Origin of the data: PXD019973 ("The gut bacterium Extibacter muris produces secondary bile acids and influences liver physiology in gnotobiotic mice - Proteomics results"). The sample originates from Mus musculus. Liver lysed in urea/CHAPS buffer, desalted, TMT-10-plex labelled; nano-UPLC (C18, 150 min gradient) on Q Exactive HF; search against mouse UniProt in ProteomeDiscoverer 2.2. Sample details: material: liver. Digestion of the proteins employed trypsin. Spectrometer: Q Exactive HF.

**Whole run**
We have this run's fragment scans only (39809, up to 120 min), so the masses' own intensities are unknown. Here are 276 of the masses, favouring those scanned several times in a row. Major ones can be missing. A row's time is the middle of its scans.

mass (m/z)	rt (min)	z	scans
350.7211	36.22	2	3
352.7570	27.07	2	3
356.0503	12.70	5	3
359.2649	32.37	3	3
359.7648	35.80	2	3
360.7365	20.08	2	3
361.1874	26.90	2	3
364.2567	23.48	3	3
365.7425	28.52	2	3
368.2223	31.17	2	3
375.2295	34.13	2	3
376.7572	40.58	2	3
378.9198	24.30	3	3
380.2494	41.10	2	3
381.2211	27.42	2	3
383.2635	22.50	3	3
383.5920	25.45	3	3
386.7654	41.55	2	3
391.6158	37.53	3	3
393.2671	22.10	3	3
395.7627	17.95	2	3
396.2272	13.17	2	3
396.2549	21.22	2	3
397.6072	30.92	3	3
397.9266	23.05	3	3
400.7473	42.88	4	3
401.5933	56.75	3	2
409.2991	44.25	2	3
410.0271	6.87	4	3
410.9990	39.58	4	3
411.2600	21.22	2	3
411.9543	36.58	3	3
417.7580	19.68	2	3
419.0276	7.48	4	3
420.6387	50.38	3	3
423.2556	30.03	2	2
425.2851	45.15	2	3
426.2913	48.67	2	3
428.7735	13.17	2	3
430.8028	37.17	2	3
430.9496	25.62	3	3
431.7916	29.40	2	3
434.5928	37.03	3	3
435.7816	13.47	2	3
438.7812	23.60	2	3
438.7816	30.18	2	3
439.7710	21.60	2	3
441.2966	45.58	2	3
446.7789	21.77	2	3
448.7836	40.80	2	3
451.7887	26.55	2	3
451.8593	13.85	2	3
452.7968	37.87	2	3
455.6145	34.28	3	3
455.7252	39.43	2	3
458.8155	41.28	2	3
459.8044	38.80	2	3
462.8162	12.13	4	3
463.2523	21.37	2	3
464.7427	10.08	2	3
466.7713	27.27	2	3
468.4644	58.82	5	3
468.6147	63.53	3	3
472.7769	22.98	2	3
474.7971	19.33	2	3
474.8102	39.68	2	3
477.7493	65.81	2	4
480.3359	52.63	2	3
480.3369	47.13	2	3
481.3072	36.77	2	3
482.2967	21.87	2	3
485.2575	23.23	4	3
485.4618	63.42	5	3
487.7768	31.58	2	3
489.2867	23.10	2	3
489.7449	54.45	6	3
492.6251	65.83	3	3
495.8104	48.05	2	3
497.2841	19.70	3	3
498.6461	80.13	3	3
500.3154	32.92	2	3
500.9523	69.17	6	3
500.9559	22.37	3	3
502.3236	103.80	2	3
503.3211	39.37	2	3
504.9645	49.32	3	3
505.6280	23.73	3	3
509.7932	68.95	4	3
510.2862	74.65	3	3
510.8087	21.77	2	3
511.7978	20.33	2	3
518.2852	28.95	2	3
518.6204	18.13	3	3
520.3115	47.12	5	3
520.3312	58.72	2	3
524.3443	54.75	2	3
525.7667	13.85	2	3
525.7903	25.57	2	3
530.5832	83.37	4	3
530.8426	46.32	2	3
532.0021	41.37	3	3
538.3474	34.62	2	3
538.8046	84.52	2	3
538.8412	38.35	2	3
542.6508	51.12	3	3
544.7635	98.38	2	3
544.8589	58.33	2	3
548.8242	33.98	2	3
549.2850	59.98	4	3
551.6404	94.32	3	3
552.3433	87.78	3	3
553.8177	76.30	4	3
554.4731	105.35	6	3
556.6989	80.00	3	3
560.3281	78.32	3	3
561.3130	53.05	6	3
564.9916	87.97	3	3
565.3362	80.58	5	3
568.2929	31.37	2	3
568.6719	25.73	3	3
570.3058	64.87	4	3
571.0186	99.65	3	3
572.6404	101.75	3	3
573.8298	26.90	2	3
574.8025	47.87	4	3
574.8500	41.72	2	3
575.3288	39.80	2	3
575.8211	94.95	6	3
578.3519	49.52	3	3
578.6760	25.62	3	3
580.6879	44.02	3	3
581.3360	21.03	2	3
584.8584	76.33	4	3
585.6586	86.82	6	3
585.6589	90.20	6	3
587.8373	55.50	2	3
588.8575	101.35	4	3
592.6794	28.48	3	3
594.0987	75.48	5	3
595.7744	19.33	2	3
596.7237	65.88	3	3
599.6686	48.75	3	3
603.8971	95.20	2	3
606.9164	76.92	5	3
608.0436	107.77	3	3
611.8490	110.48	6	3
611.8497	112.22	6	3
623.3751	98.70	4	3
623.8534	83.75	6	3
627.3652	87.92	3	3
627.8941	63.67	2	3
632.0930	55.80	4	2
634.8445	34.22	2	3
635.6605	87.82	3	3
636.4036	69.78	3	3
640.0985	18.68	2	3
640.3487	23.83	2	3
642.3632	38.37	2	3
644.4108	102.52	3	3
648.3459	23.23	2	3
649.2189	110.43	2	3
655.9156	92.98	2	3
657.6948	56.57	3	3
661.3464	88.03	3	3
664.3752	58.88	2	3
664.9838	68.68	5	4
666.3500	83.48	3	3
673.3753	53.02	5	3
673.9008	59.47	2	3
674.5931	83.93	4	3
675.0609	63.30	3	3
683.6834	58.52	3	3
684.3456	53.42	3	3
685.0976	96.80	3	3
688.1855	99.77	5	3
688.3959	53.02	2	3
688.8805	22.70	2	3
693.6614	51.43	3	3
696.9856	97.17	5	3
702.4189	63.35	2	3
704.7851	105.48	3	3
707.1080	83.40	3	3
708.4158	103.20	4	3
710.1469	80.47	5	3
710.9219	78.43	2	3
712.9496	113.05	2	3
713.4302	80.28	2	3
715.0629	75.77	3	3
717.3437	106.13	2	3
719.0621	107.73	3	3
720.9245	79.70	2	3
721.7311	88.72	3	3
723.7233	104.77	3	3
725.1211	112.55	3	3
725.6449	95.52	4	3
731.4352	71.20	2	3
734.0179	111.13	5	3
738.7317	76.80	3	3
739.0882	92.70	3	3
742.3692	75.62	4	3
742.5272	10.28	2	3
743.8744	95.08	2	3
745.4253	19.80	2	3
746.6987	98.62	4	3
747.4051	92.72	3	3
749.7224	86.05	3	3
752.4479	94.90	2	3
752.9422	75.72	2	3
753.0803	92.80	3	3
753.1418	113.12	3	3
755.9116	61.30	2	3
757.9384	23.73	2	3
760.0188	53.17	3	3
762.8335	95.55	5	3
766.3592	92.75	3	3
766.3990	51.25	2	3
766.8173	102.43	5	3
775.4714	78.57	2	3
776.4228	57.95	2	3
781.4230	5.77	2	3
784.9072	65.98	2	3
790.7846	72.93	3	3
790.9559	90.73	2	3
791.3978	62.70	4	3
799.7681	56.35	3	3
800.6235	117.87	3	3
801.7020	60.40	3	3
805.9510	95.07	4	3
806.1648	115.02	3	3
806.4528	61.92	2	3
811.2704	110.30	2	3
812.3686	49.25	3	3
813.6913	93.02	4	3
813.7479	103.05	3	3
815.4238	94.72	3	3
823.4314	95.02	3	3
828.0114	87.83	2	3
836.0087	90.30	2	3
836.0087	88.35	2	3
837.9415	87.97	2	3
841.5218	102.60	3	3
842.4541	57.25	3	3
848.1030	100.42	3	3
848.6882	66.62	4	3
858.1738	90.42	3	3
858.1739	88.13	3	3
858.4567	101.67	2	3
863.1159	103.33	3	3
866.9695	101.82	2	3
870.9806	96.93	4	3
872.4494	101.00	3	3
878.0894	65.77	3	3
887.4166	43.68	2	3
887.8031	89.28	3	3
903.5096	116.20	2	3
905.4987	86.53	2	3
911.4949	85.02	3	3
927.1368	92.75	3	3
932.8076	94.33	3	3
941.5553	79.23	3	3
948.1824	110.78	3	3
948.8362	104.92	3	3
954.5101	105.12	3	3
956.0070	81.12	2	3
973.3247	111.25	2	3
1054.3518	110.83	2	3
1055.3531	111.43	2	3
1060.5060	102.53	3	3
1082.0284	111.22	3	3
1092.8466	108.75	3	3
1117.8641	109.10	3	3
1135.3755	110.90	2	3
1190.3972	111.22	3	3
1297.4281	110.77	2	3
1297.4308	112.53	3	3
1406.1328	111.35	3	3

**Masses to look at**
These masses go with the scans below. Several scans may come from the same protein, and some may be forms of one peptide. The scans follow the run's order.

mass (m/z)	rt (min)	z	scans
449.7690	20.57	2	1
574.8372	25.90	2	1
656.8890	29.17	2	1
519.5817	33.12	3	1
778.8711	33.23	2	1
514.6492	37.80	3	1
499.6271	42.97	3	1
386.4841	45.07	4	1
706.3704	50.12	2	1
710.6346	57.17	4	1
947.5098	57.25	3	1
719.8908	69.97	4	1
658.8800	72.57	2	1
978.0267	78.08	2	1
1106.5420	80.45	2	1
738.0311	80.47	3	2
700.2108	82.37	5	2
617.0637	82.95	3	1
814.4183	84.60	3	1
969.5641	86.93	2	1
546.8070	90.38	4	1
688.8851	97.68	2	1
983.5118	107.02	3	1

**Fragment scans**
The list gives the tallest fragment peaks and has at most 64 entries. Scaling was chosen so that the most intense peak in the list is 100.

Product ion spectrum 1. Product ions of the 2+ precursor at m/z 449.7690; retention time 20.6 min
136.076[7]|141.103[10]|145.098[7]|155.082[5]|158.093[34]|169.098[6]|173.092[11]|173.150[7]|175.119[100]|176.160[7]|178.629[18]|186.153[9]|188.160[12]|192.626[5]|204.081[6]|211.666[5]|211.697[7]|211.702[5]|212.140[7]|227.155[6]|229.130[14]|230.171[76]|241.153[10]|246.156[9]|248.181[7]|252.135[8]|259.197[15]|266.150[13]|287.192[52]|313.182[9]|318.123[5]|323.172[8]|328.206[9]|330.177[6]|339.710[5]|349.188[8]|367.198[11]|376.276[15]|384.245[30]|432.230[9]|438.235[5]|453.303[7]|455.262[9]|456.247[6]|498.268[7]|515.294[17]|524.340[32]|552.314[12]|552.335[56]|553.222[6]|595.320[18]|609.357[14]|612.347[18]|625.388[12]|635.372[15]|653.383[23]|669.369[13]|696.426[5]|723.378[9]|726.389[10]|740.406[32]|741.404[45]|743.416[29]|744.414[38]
Matched peaks:
y1 +R 175.12
y2 +A 246.16
y5 +PAT 515.29
y6 +P 612.35
b1 +(+229.16)-G 287.19
b2 +P 384.25
b4 +PA 552.34
b5 +T 653.38
y1-NH3 158.09
y2-NH3 229.13
y3-NH3 330.18
y5-NH3 498.27
y6-NH3 595.32
b5-H2O 635.37
a1 259.20
a3 453.30
a4 524.34
a5 625.39
internal PA-CO 141.10
internal AT-CO 145.10
internal AT-H2O 155.08
internal PA 169.10
internal AT 173.09
internal PPA 266.15
internal PPAT 367.20
internal PPATA 438.24
tag ion 230.17
ID: (+229.16)-GPPATAR (99%)
From: Heat shock protein beta-8 (Hspb8, Q9JK92)

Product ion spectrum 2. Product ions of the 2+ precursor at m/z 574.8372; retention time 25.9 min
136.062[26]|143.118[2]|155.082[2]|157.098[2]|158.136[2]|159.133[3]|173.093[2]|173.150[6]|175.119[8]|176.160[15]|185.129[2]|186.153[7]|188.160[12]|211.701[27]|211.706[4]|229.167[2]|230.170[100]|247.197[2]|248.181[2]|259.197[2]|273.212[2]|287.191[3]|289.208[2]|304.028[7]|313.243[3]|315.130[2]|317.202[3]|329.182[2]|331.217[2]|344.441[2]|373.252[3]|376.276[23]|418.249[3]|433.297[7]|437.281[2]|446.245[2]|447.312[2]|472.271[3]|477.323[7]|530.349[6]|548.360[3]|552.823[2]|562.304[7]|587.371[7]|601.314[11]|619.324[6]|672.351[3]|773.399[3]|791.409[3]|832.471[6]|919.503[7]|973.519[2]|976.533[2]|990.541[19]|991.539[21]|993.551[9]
Matched peaks:
y1 +K(+229.16) 376.28
y2 +G 433.30
y3 +P 530.35
y4 +G 587.37
y7 +TGS 832.47
b1 +(+229.16)-S 317.20
b2 +T 418.25
b4 +GS 562.30
b5 +G 619.32
b7 +PG 773.40
b5-H2O 601.31
a1 289.21
tag ion 230.17
ID: (+229.16)-STGSGPGK(+229.16) (99%)
From: Ubiquitin-associated protein 2 (Ubap2, Q91VX2)

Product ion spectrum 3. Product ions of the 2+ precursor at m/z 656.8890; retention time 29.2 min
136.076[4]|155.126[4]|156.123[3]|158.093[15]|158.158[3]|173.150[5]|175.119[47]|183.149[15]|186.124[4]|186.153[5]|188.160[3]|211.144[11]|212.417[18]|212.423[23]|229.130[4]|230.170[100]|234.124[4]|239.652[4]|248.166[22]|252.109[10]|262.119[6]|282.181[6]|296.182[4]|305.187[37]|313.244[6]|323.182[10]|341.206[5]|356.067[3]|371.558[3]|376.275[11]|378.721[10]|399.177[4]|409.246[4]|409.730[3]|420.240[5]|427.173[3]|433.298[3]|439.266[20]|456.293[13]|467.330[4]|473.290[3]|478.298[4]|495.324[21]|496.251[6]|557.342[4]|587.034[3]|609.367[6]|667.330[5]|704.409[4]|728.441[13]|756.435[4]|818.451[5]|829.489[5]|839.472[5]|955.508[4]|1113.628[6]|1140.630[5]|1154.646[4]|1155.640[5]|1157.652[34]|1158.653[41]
Matched peaks:
y1 +R 175.12
y4 +PLA 456.29
y5 +T 557.34
y6 +F 704.41
y7 +N 818.45
y7(2+) 409.73
y8 +H 955.51
b2 +(+229.16)-KH 495.32
b3 +N 609.37
b4 +F 756.44
b4(2+) 378.72
y1-NH3 158.09
y2-NH3 229.13
y4-NH3 439.27
b2-NH3 478.30
b5-H2O 839.47
b5-H2O(2+) 420.24
a2 467.33
a4 728.44
internal PLA 282.18
internal HNF 399.18
tag ion 230.17
ID: (+229.16)-KHNFTPLAR (70%); K(+229.16)HNFTPLAR (20%)
From: 3-ketoacyl-CoA thiolase, mitochondrial (Acaa2, Q8BWT1)

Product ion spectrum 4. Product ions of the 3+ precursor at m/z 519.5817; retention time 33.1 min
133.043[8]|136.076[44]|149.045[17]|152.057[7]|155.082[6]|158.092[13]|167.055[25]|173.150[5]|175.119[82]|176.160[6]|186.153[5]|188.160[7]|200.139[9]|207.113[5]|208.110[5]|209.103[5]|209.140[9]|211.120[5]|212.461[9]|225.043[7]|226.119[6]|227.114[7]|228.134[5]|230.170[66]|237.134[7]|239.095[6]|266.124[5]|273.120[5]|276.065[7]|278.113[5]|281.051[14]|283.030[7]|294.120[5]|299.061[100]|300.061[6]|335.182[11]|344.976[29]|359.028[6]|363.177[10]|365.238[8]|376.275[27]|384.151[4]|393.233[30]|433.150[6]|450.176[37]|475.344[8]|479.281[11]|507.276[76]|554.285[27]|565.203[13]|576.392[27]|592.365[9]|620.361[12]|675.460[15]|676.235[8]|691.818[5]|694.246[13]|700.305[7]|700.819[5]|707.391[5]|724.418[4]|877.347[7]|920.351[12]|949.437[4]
Matched peaks:
y1 +R 175.12
y3 +C(+57.02)D 450.18
y4 +D 565.20
y5 +E 694.25
b1 +(+229.16)-Y 393.23
b2 +N 507.28
b3 +I 620.36
b4 +S 707.39
b7(2+) +RED 554.29
b9(2+) +C(+57.02)D 691.82
y1-NH3 158.09
y2-NH3 273.12
y3-NH3 433.15
y5-H2O 676.24
y7-NH3 920.35
a1 365.24
a2 479.28
a3 592.37
internal NI-CO 200.14
internal NI 228.13
internal DC(+57.02) 276.07
imm(C(cam)) 133.04
imm(Y) 136.08
tag ion 230.17
ID: (+229.16)-YNISREDC(+57.02)DR (99%)
From: 3-ketoacyl-CoA thiolase, mitochondrial (Acaa2, Q8BWT1)

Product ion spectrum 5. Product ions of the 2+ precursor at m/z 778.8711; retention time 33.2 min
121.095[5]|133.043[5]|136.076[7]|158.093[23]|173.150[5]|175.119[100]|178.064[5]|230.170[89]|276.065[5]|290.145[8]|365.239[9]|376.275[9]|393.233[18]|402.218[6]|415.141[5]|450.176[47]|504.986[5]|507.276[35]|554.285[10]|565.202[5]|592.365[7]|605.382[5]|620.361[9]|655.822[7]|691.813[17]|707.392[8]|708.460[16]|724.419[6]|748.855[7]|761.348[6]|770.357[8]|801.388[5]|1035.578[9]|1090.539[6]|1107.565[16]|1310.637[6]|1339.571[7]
The same neutral mass as scan 4, at another charge and at about the same time. Recurring here: scan 4's b2, b3, b4, b7(2+), b9(2+), y1, y3 and y4.
Matched peaks:
y1 +R 175.12
y2 +D 290.15
y3 +C(+57.02) 450.18
y4 +D 565.20
b1 +(+229.16)-Y 393.23
b2 +N 507.28
b3 +I 620.36
b4 +S 707.39
b7 +RED 1107.57
b7(2+) 554.29
b9(2+) +C(+57.02)D 691.81
y1-NH3 158.09
b7-NH3 1090.54
a1 365.24
a3 592.37
precursor-NH3(2+) 770.36
internal DC(+57.02) 276.07
imm(C(cam)) 133.04
imm(Y) 136.08
tag ion 230.17
ID: (+229.16)-YNISREDC(+57.02)DR (99%)
From: 3-ketoacyl-CoA thiolase, mitochondrial (Acaa2, Q8BWT1)

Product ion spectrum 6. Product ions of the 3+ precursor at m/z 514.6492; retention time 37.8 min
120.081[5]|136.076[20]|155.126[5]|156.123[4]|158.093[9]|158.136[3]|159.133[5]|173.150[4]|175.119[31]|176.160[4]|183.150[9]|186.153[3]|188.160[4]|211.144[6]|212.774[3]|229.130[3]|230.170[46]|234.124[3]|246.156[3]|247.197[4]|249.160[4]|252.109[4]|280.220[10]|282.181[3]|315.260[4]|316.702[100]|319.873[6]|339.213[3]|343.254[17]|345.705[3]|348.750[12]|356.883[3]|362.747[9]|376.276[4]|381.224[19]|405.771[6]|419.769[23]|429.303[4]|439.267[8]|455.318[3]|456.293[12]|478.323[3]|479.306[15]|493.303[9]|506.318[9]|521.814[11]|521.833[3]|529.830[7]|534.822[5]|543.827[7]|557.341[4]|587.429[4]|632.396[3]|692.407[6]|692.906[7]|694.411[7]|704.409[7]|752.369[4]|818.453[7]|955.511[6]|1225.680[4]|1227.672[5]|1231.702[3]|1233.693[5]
Matched peaks:
y1 +R 175.12
y2 +A 246.16
y4 +PL 456.29
y5 +T 557.34
y6 +F 704.41
y7 +N 818.45
y8 +H 955.51
b1 +(+229.16)-K(+229.16) 587.43
b2(2+) +H 362.75
b3(2+) +N 419.77
b4(2+) +F 493.30
b5(2+) +T 543.83
y1-NH3 158.09
y2-NH3 229.13
y4-NH3 439.27
b5-H2O(2+) 534.82
internal PLA 282.18
imm(F) 120.08
tag ion 230.17
ID: (+229.16)-K(+229.16)HNFTPLAR (99%)
From: 3-ketoacyl-CoA thiolase, mitochondrial (Acaa2, Q8BWT1)

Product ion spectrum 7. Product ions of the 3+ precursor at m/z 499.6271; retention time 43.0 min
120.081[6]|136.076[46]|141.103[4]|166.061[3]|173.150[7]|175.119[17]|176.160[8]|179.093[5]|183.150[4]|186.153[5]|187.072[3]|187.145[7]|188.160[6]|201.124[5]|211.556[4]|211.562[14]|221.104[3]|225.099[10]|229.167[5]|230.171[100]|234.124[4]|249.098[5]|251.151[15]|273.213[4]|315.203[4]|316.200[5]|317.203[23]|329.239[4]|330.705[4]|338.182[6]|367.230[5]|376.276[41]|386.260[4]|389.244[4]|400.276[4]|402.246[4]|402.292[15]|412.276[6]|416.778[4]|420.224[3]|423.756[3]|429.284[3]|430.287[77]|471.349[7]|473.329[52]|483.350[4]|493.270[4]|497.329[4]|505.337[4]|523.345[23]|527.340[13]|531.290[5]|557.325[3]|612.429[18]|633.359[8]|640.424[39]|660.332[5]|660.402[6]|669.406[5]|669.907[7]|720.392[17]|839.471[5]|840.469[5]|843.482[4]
Matched peaks:
y1 +K(+229.16) 376.28
y2 +P 473.33
y3 +C(+57.02) 633.36
y4 +S 720.39
b1 +(+229.16)-S 317.20
b2 +I 430.29
b3 +P 527.34
b4 +I 640.42
b5(2+) +H 389.24
y5-H2O(2+) 420.22
b2-H2O 412.28
b6-H2O(2+) 423.76
a2 402.29
a4 612.43
internal HS 225.10
internal IH 251.15
internal IHS 338.18
tag ion 230.17
ID: (+229.16)-SIPIHSC(+57.02)PK(+229.16) (99%)
From: Optineurin (Optn, Q8K3K8)

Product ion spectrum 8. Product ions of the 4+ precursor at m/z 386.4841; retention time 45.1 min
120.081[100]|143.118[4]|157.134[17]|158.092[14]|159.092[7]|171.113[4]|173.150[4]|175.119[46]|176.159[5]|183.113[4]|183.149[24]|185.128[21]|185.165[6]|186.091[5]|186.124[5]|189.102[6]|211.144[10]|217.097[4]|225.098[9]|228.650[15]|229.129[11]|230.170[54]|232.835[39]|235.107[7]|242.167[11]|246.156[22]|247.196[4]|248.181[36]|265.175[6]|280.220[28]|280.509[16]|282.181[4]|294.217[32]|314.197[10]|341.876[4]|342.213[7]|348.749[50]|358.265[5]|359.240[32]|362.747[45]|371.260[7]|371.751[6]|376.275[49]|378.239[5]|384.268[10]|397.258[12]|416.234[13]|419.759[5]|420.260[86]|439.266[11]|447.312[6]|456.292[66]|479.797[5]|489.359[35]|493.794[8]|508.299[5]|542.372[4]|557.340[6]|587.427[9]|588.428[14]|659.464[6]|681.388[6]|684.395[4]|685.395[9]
Relative to scan 6, this peptide measures about 0.98 Da heavier. The peaks in common include scan 6's b1, b2(2+), y1, y2, y4 and y5. Moved by the same mass, divided by the ion's charge: scan 6's b3(2+) to 420.26, b4(2+) to 493.79.
Matched peaks:
y1 +R 175.12
y2 +A 246.16
y3 +L 359.24
y4 +P 456.29
y4(2+) 228.65
y5 +T 557.34
b1 +(+229.16)-K(+229.16) 587.43
b1(2+) 294.22
b2(2+) +H 362.75
b2(3+) 242.17
b3(2+) +N(+0.98) 420.26
b3(3+) 280.51
b4(2+) +F 493.79
y1-NH3 158.09
y2-NH3 229.13
y3-NH3 342.21
y4-NH3 439.27
internal LA-CO 157.13
internal PL-CO 183.15
internal LA 185.13
internal PL 211.14
internal PLA 282.18
imm(F) 120.08
tag ion 230.17
ID: (+229.16)-K(+229.16)HN(+0.98)FTPLAR (99%)
From: 3-ketoacyl-CoA thiolase, mitochondrial (Acaa2, Q8BWT1)

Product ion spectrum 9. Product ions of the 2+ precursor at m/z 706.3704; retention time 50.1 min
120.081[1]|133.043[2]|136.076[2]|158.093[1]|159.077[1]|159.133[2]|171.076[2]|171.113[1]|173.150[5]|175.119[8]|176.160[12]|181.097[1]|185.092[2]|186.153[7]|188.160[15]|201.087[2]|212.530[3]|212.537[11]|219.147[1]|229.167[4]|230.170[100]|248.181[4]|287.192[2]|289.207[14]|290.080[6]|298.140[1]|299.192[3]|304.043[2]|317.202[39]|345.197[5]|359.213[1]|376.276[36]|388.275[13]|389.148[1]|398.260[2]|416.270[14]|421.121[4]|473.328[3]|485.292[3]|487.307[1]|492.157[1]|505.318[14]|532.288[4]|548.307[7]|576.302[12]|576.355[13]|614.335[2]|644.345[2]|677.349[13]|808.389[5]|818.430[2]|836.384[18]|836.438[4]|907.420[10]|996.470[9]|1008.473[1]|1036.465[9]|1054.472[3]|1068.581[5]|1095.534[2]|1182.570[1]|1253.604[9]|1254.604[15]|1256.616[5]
Matched peaks:
y1 +K(+229.16) 376.28
y2 +E 505.32
y3 +A 576.36
y5 +EM 836.44
y6 +C(+57.02) 996.47
y7 +V 1095.53
b1 +(+229.16)-S 317.20
b2 +V 416.27
b3 +C(+57.02) 576.30
b5 +EM 836.38
b6 +A 907.42
b7 +E 1036.47
y2-H2O 487.31
y4-H2O(2+) 345.20
y5-H2O 818.43
b2-H2O 398.26
a1 289.21
a2 388.28
a3 548.31
a5 808.39
a7 1008.47
internal AE 201.09
internal C(+57.02)E 290.08
internal VC(+57.02)E 389.15
internal C(+57.02)EM 421.12
internal C(+57.02)EMA 492.16
imm(C(cam)) 133.04
tag ion 230.17
ID: (+229.16)-SVC(+57.02)EMAEK(+229.16) (99%)
From: Perilipin-2 (Plin2, P43883)

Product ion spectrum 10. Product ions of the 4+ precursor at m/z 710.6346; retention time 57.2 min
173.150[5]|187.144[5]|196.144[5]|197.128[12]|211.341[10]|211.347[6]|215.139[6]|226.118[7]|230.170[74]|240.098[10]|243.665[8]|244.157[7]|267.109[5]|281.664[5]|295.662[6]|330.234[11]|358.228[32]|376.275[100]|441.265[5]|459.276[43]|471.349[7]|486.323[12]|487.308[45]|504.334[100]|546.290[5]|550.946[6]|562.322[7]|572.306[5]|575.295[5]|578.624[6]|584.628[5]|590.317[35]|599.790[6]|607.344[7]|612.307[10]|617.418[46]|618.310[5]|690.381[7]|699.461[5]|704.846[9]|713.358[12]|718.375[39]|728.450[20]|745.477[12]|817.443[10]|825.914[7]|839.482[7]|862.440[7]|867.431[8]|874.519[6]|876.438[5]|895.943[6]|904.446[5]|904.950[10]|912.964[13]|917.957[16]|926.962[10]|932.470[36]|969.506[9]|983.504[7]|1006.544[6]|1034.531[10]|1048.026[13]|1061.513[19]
Matched peaks:
y1 +K(+229.16) 376.28
y2 +Q 504.33
y3 +L 617.42
y4 +Q 745.48
y5 +E 874.52
b1 +(+229.16)-Q 358.23
b2 +T 459.28
b3 +M 590.32
b4 +Q 718.38
b5 +V 817.44
b6 +D 932.47
b7 +E 1061.51
b8(2+) +H 599.79
b10(2+) +AR 713.36
b12(2+) +PQ 825.91
b12(3+) 550.95
b13(2+) +T 876.44
b13(3+) 584.63
b14(2+) +T 926.96
b14(3+) 618.31
b15(2+) +L 983.50
b16(2+) +E 1048.03
y2-H2O 486.32
y2-NH3 487.31
y2-NH3(2+) 244.16
y4-NH3 728.45
b2-H2O 441.27
b3-H2O 572.31
b10-NH3(2+) 704.85
b13-H2O(2+) 867.43
b14-H2O(2+) 917.96
a1 330.23
a3 562.32
a4 690.38
internal TL-CO 187.14
internal TL-H2O 197.13
internal TL 215.14
internal PQ 226.12
internal EH 267.11
tag ion 230.17
ID: (+229.16)-QTMQVDEHARPQTTLEQLQK(+229.16) (99%)
From: 3-ketoacyl-CoA thiolase, mitochondrial (Acaa2, Q8BWT1)

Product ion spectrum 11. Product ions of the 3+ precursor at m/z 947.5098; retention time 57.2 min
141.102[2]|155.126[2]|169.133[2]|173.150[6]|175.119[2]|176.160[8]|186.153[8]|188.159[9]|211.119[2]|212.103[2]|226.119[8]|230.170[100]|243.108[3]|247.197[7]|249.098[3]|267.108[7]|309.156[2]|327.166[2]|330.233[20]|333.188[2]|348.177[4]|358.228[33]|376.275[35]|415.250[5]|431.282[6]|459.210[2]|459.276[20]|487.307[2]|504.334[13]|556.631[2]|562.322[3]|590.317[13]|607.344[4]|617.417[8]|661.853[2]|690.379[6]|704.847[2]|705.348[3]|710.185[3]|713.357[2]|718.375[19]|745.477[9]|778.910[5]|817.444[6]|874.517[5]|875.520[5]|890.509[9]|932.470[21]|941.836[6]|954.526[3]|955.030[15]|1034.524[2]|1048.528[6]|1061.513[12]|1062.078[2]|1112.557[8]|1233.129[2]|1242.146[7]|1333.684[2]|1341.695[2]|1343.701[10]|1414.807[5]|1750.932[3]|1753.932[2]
Matched peaks:
y1 +K(+229.16) 376.28
y2 +Q 504.33
y3 +L 617.42
y4 +Q 745.48
y5 +E 874.52
y10 1414.81
y14(2+) 954.53
b1 +(+229.16)-Q 358.23
b2 +T 459.28
b3 +M 590.32
b4 +Q 718.38
b5 +V 817.44
b6 +D 932.47
b7 +E 1061.51
b10(2+) +HAR 713.36
y2-NH3 487.31
y19-NH3(2+) 1233.13
b10-NH3(2+) 704.85
a1 330.23
a2 431.28
a3 562.32
a4 690.38
internal PQ 226.12
internal EH-H2O 249.10
internal EH 267.11
internal PQT-H2O 309.16
internal PQT 327.17
tag ion 230.17
b10-NH3(2+) M+1 705.35
y5 M+1 875.52
y14(2+) M+1 955.03
ID: (+229.16)-QTMQVDEHARPQTTLEQLQK(+229.16) isolated at M+1 (60%); (+229.16)-QTMQVDEHARPQ(+0.98)TTLEQLQK(+229.16) (25%); anything else (15%)
From: 3-ketoacyl-CoA thiolase, mitochondrial (Acaa2, Q8BWT1)

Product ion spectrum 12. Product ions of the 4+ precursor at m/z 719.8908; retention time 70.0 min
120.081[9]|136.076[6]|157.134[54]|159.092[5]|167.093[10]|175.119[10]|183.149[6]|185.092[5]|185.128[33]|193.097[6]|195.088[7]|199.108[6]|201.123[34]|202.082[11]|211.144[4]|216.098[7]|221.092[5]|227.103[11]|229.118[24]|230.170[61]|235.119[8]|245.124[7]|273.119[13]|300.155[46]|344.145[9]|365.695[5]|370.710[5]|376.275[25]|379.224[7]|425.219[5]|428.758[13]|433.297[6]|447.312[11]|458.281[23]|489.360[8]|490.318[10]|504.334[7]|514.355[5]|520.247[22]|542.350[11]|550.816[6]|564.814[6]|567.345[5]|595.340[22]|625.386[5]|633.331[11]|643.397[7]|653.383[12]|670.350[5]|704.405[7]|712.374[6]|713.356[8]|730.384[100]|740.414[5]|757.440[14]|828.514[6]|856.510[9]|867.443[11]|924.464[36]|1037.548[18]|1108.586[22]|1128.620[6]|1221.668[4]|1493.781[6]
Matched peaks:
y1 +R 175.12
y6 520.25
y7 +L 633.33
y8 +P 730.38
y8(2+) 365.70
y9 +H 867.44
y10 +G 924.46
y11 +L 1037.55
y12 +A 1108.59
y13 +I 1221.67
y17 1493.78
b2 +AL 185.13
b3 +D 300.16
y2-NH3 245.12
y8-H2O 712.37
y8-NH3 713.36
y9-H2O(2+) 425.22
a2 157.13
internal GH-CO 167.09
internal PL-CO 183.15
internal PS 185.09
internal GH 195.09
internal LD-CO 201.12
internal SGG 202.08
internal PL 211.14
internal TN 216.10
internal LD 229.12
internal HP 235.12
internal SGGA 273.12
internal DLD 344.15
internal PSK(+229.16) 542.35
internal PSK(+229.16)T 643.40
internal PSK(+229.16)TN 757.44
internal PSK(+229.16)TNV 856.51
tag ion 230.17
ID: ALDLDPSK(+229.16)TNVSGGAIALGHPLGGSGSR (90%)
From: 3-ketoacyl-CoA thiolase, mitochondrial (Acaa2, Q8BWT1)

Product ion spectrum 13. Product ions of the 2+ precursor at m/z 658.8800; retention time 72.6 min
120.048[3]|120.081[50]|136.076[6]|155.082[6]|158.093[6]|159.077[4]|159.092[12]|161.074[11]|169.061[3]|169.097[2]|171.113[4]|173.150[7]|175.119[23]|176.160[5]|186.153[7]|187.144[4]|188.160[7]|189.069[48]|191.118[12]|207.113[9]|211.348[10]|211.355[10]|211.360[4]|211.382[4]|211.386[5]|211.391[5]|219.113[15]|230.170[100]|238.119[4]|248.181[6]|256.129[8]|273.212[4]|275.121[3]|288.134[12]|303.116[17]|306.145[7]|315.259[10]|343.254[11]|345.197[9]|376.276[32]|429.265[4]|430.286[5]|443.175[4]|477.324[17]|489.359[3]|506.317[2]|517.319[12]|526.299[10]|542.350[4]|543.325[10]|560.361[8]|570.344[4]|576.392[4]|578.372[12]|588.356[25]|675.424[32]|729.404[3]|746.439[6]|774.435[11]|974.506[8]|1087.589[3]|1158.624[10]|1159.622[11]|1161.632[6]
Matched peaks:
y1 +R 175.12
y5 543.33
y6 +W 729.40
y9 +SSA 974.51
b1 +(+229.16)-L 343.25
b2 +S 430.29
b3 +S 517.32
b4 +A 588.36
b5 +W 774.44
y1-NH3 158.09
y5-NH3 526.30
b4-H2O 570.34
a1 315.26
a4 560.36
a5 746.44
internal PGT-H2O 238.12
internal PGT 256.13
imm(W) 159.09
tag ion 230.17
ID: (+229.16)-LSSAWPGTLR (99%)
From: Heat shock protein beta-8 (Hspb8, Q9JK92)

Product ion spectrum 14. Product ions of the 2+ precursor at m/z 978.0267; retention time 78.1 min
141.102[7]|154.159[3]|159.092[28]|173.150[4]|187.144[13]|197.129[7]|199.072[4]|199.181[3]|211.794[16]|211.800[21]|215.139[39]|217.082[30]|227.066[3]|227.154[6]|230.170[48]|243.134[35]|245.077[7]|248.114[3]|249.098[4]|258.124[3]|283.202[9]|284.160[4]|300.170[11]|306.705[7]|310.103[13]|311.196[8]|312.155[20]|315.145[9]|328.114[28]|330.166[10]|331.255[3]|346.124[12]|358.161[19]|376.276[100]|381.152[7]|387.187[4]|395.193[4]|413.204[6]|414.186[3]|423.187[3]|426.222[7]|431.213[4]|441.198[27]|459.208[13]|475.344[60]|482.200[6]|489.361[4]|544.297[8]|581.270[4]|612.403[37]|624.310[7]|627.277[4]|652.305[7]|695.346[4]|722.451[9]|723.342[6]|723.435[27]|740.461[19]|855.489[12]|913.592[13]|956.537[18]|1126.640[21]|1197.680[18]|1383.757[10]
Matched peaks:
y1 +K(+229.16) 376.28
y2 +V 475.34
y3 +H 612.40
y4 +Q 740.46
y5 +D 855.49
y6 +T 956.54
y8 +GL 1126.64
y9 +A 1197.68
y10 +W 1383.76
b2 +LE 243.13
b3 +D 358.16
b4 +T 459.21
y4-H2O 722.45
y4-NH3 723.44
b4-H2O 441.20
a2 215.14
a3 330.17
a4 431.21
internal DT-H2O 199.07
internal DT 217.08
internal ED-H2O 227.07
internal ED 245.08
internal WA 258.12
internal LW 300.17
internal WAG 315.15
internal EDT-H2O 328.11
internal EDT 346.12
internal DQH 381.15
internal GLTD 387.19
internal TDQH 482.20
imm(W) 159.09
tag ion 230.17
ID: LEDTLWAGLTDQHVK(+229.16) (99%)
From: 3-ketoacyl-CoA thiolase, mitochondrial (Acaa2, Q8BWT1)

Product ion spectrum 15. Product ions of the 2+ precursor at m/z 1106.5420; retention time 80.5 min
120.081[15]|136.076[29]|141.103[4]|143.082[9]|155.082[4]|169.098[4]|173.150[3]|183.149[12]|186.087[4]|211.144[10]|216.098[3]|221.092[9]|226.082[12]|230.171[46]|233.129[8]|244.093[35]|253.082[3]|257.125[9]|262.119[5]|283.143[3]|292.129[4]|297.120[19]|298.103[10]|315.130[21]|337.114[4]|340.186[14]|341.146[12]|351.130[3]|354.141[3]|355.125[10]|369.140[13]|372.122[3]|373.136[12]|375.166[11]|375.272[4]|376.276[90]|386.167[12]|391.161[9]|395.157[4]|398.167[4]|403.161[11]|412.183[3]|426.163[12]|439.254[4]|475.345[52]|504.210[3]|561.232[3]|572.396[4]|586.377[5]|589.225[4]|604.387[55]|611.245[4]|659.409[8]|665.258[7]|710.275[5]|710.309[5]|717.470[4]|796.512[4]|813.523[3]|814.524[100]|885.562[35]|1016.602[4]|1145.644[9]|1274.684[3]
Matched peaks:
y1 +K(+229.16) 376.28
y2 +V 475.35
y3 +E 604.39
y4 +I 717.47
y5 +P 814.52
y6 +A 885.56
y7 +M 1016.60
y8 +E 1145.64
y9 +E 1274.68
b2 +AA 143.08
b3 +N 257.13
b4 +E 386.17
y3-H2O 586.38
y5-H2O 796.51
b4-NH3 369.14
internal AP-CO 141.10
internal AP 169.10
internal PI-CO 183.15
internal AN 186.09
internal PI 211.14
internal NE-CO 216.10
internal GY 221.09
internal NE-H2O 226.08
internal NE 244.09
internal FN 262.12
internal AGY 292.13
internal ANE-H2O 297.12
internal ANE 315.13
internal PIE 340.19
internal NEE-H2O 355.13
internal NEE 373.14
internal FNE 391.16
internal PIEV 439.25
imm(F) 120.08
imm(Y) 136.08
tag ion 230.17
ID: AANEAGYFNEEMAPIEVK(+229.16) (99%)
From: 3-ketoacyl-CoA thiolase, mitochondrial (Acaa2, Q8BWT1)

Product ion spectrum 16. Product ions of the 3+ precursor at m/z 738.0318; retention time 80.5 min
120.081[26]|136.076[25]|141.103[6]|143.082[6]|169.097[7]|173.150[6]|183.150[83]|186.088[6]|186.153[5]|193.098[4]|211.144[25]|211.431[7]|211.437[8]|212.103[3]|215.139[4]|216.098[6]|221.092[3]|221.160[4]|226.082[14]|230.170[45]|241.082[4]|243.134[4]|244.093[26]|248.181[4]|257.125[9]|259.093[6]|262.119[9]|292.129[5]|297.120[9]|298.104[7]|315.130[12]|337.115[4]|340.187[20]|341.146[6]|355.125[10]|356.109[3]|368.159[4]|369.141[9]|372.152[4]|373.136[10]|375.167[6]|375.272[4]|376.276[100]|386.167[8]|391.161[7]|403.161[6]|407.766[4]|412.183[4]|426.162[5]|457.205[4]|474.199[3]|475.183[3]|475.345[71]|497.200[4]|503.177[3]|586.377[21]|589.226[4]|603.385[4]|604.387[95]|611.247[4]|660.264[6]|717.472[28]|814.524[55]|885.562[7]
Same neutral mass as scan 15, at another charge and at about the same time. The peaks in common include that scan's b3, b4, y1, y2, y3, y4, y5 and y6.
Matched peaks:
y1 +K(+229.16) 376.28
y2 +V 475.35
y3 +E 604.39
y4 +I 717.47
y5 +P 814.52
y5(2+) 407.77
y6 +A 885.56
b2 +AA 143.08
b3 +N 257.13
b4 +E 386.17
b5 +A 457.21
y3-H2O 586.38
b4-H2O 368.16
b4-NH3 369.14
b6-NH3 497.20
b7-NH3 660.26
internal AP-CO 141.10
internal AP 169.10
internal PI-CO 183.15
internal AN 186.09
internal GY-CO 193.10
internal PI 211.14
internal IE-CO 215.14
internal NE-CO 216.10
internal GY 221.09
internal NE-H2O 226.08
internal EE-H2O 241.08
internal IE 243.13
internal NE 244.09
internal EE 259.09
internal FN 262.12
internal AGY 292.13
internal ANE-H2O 297.12
internal ANE 315.13
internal PIE 340.19
internal NEE-H2O 355.13
internal NEAG 372.15
internal NEE 373.14
internal FNE 391.16
imm(F) 120.08
imm(Y) 136.08
tag ion 230.17
ID: AANEAGYFNEEMAPIEVK(+229.16) (99%)
From: 3-ketoacyl-CoA thiolase, mitochondrial (Acaa2, Q8BWT1)

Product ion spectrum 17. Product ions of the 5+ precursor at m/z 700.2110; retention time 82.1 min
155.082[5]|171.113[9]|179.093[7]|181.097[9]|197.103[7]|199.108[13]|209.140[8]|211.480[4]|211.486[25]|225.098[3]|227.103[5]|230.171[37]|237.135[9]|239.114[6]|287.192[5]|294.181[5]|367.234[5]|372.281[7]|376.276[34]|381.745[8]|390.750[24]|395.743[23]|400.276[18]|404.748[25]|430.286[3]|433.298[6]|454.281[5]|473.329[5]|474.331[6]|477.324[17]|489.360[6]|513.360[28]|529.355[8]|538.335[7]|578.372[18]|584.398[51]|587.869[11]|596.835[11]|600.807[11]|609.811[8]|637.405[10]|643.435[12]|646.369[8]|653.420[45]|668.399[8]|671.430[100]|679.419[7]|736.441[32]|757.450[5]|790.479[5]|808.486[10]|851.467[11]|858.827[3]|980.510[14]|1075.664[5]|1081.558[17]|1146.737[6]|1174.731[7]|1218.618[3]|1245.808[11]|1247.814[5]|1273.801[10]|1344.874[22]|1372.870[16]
Matched peaks:
y1 +K(+229.16) 376.28
y2 +T 477.32
y3 +T 578.37
y4 +T 679.42
y5 +G 736.44
y6 +D 851.47
y7 +E 980.51
y8 +T 1081.56
y9 +H 1218.62
y9(2+) 609.81
b1 +(+229.16)-G 287.19
b2 +I 400.28
b3 +L 513.36
b4 +A 584.40
b5 +S 671.43
b6 +H 808.49
b6(2+) 404.75
b7(2+) +V 454.28
y9-H2O(2+) 600.81
b5-H2O 653.42
b6-H2O 790.48
b6-H2O(2+) 395.74
a2 372.28
a5 643.44
internal PG 155.08
internal GL 171.11
internal PT-H2O 181.10
internal SH-CO 197.10
internal PT 199.11
internal HV-CO 209.14
internal SH 225.10
internal HV 237.14
internal HT 239.11
internal PGLV 367.23
tag ion 230.17
ID: (+229.16)-GILASHVPTLQVLRPGLVVVHTEDGTTTK(+229.16) (99%)
From: ATP synthase F(1) complex subunit delta, mitochondrial (Atp5f1d, Q9D3D9)

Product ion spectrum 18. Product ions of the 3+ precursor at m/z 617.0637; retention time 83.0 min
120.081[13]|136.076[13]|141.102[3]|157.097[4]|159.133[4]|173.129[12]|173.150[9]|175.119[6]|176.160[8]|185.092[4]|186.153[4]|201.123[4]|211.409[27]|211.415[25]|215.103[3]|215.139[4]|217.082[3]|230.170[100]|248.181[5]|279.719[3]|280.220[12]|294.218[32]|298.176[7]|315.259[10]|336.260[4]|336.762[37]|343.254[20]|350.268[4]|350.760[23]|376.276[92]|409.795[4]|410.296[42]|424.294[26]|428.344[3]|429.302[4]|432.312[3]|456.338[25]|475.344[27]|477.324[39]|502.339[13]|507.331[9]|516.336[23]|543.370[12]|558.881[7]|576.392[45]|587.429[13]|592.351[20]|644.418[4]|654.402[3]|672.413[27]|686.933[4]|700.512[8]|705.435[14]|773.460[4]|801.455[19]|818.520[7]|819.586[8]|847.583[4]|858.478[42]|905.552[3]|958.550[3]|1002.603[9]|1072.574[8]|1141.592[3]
Matched peaks:
y1 +K(+229.16) 376.28
y2 +T 477.32
y3 +D 592.35
y4 +L 705.44
y5 +L 818.52
y6 +S 905.55
y7 +P 1002.60
b1 +(+229.16)-K(+229.16) 587.43
b1(2+) 294.22
b2 +L 700.51
b2(2+) 350.76
b3 +F 847.58
b3(2+) 424.29
b5(2+) +PS 516.34
b8(2+) +LLD 686.93
b5-H2O(2+) 507.33
a3 819.59
internal PSL 298.18
imm(F) 120.08
tag ion 230.17
ID: (+229.16)-K(+229.16)LFPSLLDTK(+229.16) (99%)
From: Glycine N-acyltransferase (Glyat, Q91XE0)
Probably co-isolated: (+229.16)-LISEEGVDSLTVK(+229.16), charge 3, m/z 616.70; its peaks: b2 456.34, y2 475.34, b3 543.37, y3 576.39, b4 672.41, b5 801.46, b6 858.48, b8 1072.57

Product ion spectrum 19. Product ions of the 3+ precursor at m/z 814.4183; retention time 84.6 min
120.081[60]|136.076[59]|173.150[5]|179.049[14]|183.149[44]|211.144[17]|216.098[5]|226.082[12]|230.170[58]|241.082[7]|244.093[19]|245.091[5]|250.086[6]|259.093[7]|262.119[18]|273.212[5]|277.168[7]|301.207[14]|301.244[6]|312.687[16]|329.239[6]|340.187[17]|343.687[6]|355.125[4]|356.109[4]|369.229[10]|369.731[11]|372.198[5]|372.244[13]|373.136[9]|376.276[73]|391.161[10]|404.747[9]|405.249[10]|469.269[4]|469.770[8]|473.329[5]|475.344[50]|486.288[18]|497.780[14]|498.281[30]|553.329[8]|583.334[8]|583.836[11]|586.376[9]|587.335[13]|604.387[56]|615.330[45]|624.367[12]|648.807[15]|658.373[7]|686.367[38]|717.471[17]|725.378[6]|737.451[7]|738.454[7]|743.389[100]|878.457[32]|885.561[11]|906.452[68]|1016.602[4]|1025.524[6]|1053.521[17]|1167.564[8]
Compared with scan 16, this peptide measures about 229.16 Da heavier. Shared peaks include scan 16's y1, y2, y3, y4 and y6. Shifted by that mass: that scan's b2 to 372.24, b3 to 486.29, b4 to 615.33, b5 to 686.37.
Matched peaks:
y1 +K(+229.16) 376.28
y2 +V 475.34
y3 +E 604.39
y4 +I 717.47
y6 +AP 885.56
y7 +M 1016.60
b1 +(+229.16)-A 301.21
b2 +A 372.24
b3 +N 486.29
b4 +E 615.33
b5 +A 686.37
b6 +G 743.39
b7 +Y 906.45
b8 +F 1053.52
b9 +N 1167.56
y3-H2O 586.38
b6-H2O 725.38
a1 273.21
a4 587.34
a5 658.37
a7 878.46
a8 1025.52
internal PI-CO 183.15
internal PI 211.14
internal NE-CO 216.10
internal NE-H2O 226.08
internal EE-H2O 241.08
internal NE 244.09
internal EE 259.09
internal FN 262.12
internal PIE 340.19
internal NEE-H2O 355.13
internal NEE 373.14
internal FNE 391.16
imm(F) 120.08
imm(Y) 136.08
tag ion 230.17
ID: (+229.16)-AANEAGYFNEEMAPIEVK(+229.16) (99%)
From: 3-ketoacyl-CoA thiolase, mitochondrial (Acaa2, Q8BWT1)

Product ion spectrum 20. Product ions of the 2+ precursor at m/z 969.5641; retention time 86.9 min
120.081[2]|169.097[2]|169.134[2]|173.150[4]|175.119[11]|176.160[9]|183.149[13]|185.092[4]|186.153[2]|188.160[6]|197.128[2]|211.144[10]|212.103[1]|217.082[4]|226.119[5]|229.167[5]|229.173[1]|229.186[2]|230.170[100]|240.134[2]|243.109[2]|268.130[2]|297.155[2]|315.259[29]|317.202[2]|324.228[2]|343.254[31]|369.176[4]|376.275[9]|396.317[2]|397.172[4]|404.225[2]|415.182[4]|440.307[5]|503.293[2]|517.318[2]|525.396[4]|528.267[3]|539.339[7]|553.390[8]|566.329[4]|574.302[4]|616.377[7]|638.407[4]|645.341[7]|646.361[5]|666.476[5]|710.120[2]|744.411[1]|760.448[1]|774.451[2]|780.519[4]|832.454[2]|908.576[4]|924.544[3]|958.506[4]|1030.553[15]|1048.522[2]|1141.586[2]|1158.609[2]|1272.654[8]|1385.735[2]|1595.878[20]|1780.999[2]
Matched peaks:
y1 +R 175.12
y4 +ASA 404.23
y5 +V 503.29
y6 +I 616.38
y8 +SE 832.45
y10 +PT 1030.55
y11 +Q 1158.61
y12 +N 1272.65
y13 +L 1385.74
y15 +PI 1595.88
b1 +(+229.16)-L 343.25
b2 +P 440.31
b3 +I 553.39
b4 +L 666.48
b5 +N 780.52
b6 +Q 908.58
y11-NH3 1141.59
a1 315.26
a3 525.40
internal PIL 324.23
internal PTSE 415.18
internal PTSEI 528.27
internal PILNQ 566.33
tag ion 230.17
ID: (+229.16)-LPILNQPTSEIVASAR (99%)
From: Perilipin-2 (Plin2, P43883)

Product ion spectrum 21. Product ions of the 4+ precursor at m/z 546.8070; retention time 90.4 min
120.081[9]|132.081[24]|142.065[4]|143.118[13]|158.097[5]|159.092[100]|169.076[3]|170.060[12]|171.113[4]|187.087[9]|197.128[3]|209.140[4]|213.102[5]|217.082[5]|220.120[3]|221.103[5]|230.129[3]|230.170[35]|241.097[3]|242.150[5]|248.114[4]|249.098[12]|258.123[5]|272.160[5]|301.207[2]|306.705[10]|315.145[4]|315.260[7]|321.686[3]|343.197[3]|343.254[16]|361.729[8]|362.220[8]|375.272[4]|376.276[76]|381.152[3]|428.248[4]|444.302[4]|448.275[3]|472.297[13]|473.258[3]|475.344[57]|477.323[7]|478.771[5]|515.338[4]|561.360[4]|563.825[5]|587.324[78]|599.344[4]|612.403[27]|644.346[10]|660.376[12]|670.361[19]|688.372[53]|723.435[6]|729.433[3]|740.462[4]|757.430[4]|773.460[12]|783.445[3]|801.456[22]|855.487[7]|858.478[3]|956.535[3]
Against scan 14, the neutral mass is about 229.16 Da heavier. Recurring here: scan 14's y1, y2, y3, y4, y5 and y6. Shifted by that mass: scan 14's b2 to 472.30, b3 to 587.32, b4 to 688.37.
Matched peaks:
y1 +K(+229.16) 376.28
y2 +V 475.34
y3 +H 612.40
y3(2+) 306.71
y4 +Q 740.46
y5 +D 855.49
y5(2+) 428.25
y6 +T 956.54
y6(2+) 478.77
y8(2+) +GL 563.83
y9(2+) +A 599.34
b1 +(+229.16)-L 343.25
b2 +E 472.30
b3 +D 587.32
b4 +T 688.37
b5 +L 801.46
y4-NH3 723.44
y4-NH3(2+) 362.22
b4-H2O 670.36
b5-H2O 783.45
a1 315.26
a2 444.30
a4 660.38
a5 773.46
internal GL-CO 143.12
internal GL 171.11
internal DT 217.08
internal WA-CO 230.13
internal AGL 242.15
internal WA 258.12
internal GLT 272.16
internal WAG 315.15
internal AGLT 343.20
internal DQH 381.15
imm(W) 159.09
tag ion 230.17
ID: (+229.16)-LEDTLWAGLTDQHVK(+229.16) (99%)
From: 3-ketoacyl-CoA thiolase, mitochondrial (Acaa2, Q8BWT1)

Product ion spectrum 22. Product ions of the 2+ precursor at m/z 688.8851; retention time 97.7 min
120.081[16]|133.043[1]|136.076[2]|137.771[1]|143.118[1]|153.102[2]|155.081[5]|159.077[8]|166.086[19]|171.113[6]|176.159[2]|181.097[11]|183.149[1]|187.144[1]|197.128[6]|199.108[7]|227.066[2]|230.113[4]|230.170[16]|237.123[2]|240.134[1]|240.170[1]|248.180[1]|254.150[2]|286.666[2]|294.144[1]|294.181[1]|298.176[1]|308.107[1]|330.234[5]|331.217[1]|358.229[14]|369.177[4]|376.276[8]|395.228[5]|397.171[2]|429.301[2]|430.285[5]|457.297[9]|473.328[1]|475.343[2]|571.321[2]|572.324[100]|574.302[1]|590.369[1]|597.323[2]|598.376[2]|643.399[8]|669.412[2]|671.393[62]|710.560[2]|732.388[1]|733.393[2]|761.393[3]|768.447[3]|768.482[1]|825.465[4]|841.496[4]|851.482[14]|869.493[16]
Matched peaks:
y1 +F 166.09
y2 +A 237.12
y3 +G 294.14
b1 +(+229.16)-Q 358.23
b2 +V 457.30
b3 +D 572.32
b4 +V 671.39
b5 +P 768.45
b6 +T 869.49
b6-H2O 851.48
a1 330.23
a2 429.30
a4 643.40
a6 841.50
internal TG 159.08
internal PT-CO 171.11
internal PT-H2O 181.10
internal VP 197.13
internal PT 199.11
internal TGA 230.11
internal VPT 298.18
imm(F) 120.08
tag ion 230.17
ID: (+229.16)-QVDVPTLTGAF (99%)
From: ATP synthase F(1) complex subunit delta, mitochondrial (Atp5f1d, Q9D3D9)

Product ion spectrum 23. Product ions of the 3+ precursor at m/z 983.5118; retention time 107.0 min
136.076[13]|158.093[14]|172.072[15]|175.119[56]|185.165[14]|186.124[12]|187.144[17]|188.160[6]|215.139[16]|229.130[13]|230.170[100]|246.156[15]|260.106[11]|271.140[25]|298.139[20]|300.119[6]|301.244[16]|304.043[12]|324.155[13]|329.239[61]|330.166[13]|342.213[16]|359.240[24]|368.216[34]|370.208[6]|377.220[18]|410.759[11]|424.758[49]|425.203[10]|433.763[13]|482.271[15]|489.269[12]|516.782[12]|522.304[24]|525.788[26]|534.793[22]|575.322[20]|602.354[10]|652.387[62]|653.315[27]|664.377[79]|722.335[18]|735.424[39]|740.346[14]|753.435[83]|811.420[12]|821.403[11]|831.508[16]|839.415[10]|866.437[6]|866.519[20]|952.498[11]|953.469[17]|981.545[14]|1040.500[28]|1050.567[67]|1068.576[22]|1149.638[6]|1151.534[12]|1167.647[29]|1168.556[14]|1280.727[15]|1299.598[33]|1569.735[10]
Matched peaks:
y1 +R 175.12
y2 +A 246.16
y3 +L 359.24
y4 +Y 522.30
y6 +AA 664.38
y8 +SD 866.44
y9 +S 953.47
y10 +S 1040.50
y11 +Q 1168.56
y12 +M 1299.60
y15 +GNV 1569.74
b1 +(+229.16)-V 329.24
b4 +PPE 652.39
b5 +T 753.44
b6 +I 866.52
b7 +D 981.55
b8 +S 1068.58
b9 +V 1167.65
b10 +I 1280.73
y1-NH3 158.09
y2-NH3 229.13
y3-NH3 342.21
y11-NH3 1151.53
b5-H2O 735.42
b8-H2O 1050.57
b9-H2O 1149.64
a1 301.24
internal GN 172.07
internal TI-CO 187.14
internal TI 215.14
internal MQ 260.11
internal VGN 271.14
internal PPE 324.16
internal TID 330.17
internal VGNV 370.21
internal PPET 425.20
internal PPETID 653.32
imm(Y) 136.08
tag ion 230.17
ID: (+229.16)-VPPETIDSVIVGNVMQSSSDAAYLAR (99%)
From: 3-ketoacyl-CoA thiolase, mitochondrial (Acaa2, Q8BWT1)

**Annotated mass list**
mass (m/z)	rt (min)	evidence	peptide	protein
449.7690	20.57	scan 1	(+229.16)-GPPATAR	Hspb8
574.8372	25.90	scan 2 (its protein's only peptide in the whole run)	(+229.16)-STGSGPGK(+229.16)	Ubap2 (rests on one peptide)
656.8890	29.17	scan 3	(+229.16)-KHNFTPLAR (site uncertain)	Acaa2
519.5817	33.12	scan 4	(+229.16)-YNISREDC(+57.02)DR	Acaa2
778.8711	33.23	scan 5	(+229.16)-YNISREDC(+57.02)DR	Acaa2
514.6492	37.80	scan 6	(+229.16)-K(+229.16)HNFTPLAR	Acaa2
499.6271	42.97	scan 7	(+229.16)-SIPIHSC(+57.02)PK(+229.16)	Optn
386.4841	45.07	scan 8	(+229.16)-K(+229.16)HN(+0.98)FTPLAR	Acaa2
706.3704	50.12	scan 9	(+229.16)-SVC(+57.02)EMAEK(+229.16)	Plin2
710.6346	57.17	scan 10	(+229.16)-QTMQVDEHARPQTTLEQLQK(+229.16)	Acaa2
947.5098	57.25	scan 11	(+229.16)-QTMQVDEHARPQTTLEQLQK(+229.16) isolated at M+1 (uncertain)	Acaa2
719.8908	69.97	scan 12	ALDLDPSK(+229.16)TNVSGGAIALGHPLGGSGSR	Acaa2
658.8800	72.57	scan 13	(+229.16)-LSSAWPGTLR	Hspb8
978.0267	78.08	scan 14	LEDTLWAGLTDQHVK(+229.16)	Acaa2
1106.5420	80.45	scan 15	AANEAGYFNEEMAPIEVK(+229.16)	Acaa2
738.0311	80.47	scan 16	AANEAGYFNEEMAPIEVK(+229.16)	Acaa2
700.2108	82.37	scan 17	(+229.16)-GILASHVPTLQVLRPGLVVVHTEDGTTTK(+229.16)	Atp5f1d
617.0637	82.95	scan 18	(+229.16)-K(+229.16)LFPSLLDTK(+229.16)	Glyat
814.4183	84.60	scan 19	(+229.16)-AANEAGYFNEEMAPIEVK(+229.16)	Acaa2
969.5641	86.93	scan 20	(+229.16)-LPILNQPTSEIVASAR	Plin2
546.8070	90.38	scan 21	(+229.16)-LEDTLWAGLTDQHVK(+229.16)	Acaa2
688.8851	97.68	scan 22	(+229.16)-QVDVPTLTGAF	Atp5f1d
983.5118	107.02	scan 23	(+229.16)-VPPETIDSVIVGNVMQSSSDAAYLAR	Acaa2

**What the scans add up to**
- Scans 1 and 13: 2 peptides of Heat shock protein beta-8 (Hspb8, Q9JK92). These scans cover residues 56-65 and 72-78 of its 196 residues.
- Scans 3, 4, 5, 6, 8, 10, 11, 12, 14, 15, 16, 19, 21 and 23: 7 peptides of 3-ketoacyl-CoA thiolase, mitochondrial (Acaa2, Q8BWT1). These scans cover residues 46-71, 144-158, 172-181, 192-209, 215-234, 270-278 and 333-360 of its 397 residues.
- Scans 9 and 20: 2 peptides of Perilipin-2 (Plin2, P43883). These scans cover residues 45-52 and 94-109 of its 425 residues.
- Scans 17 and 22: 2 peptides of ATP synthase F(1) complex subunit delta, mitochondrial (Atp5f1d, Q9D3D9). These scans cover residues 57-96 of its 168 residues.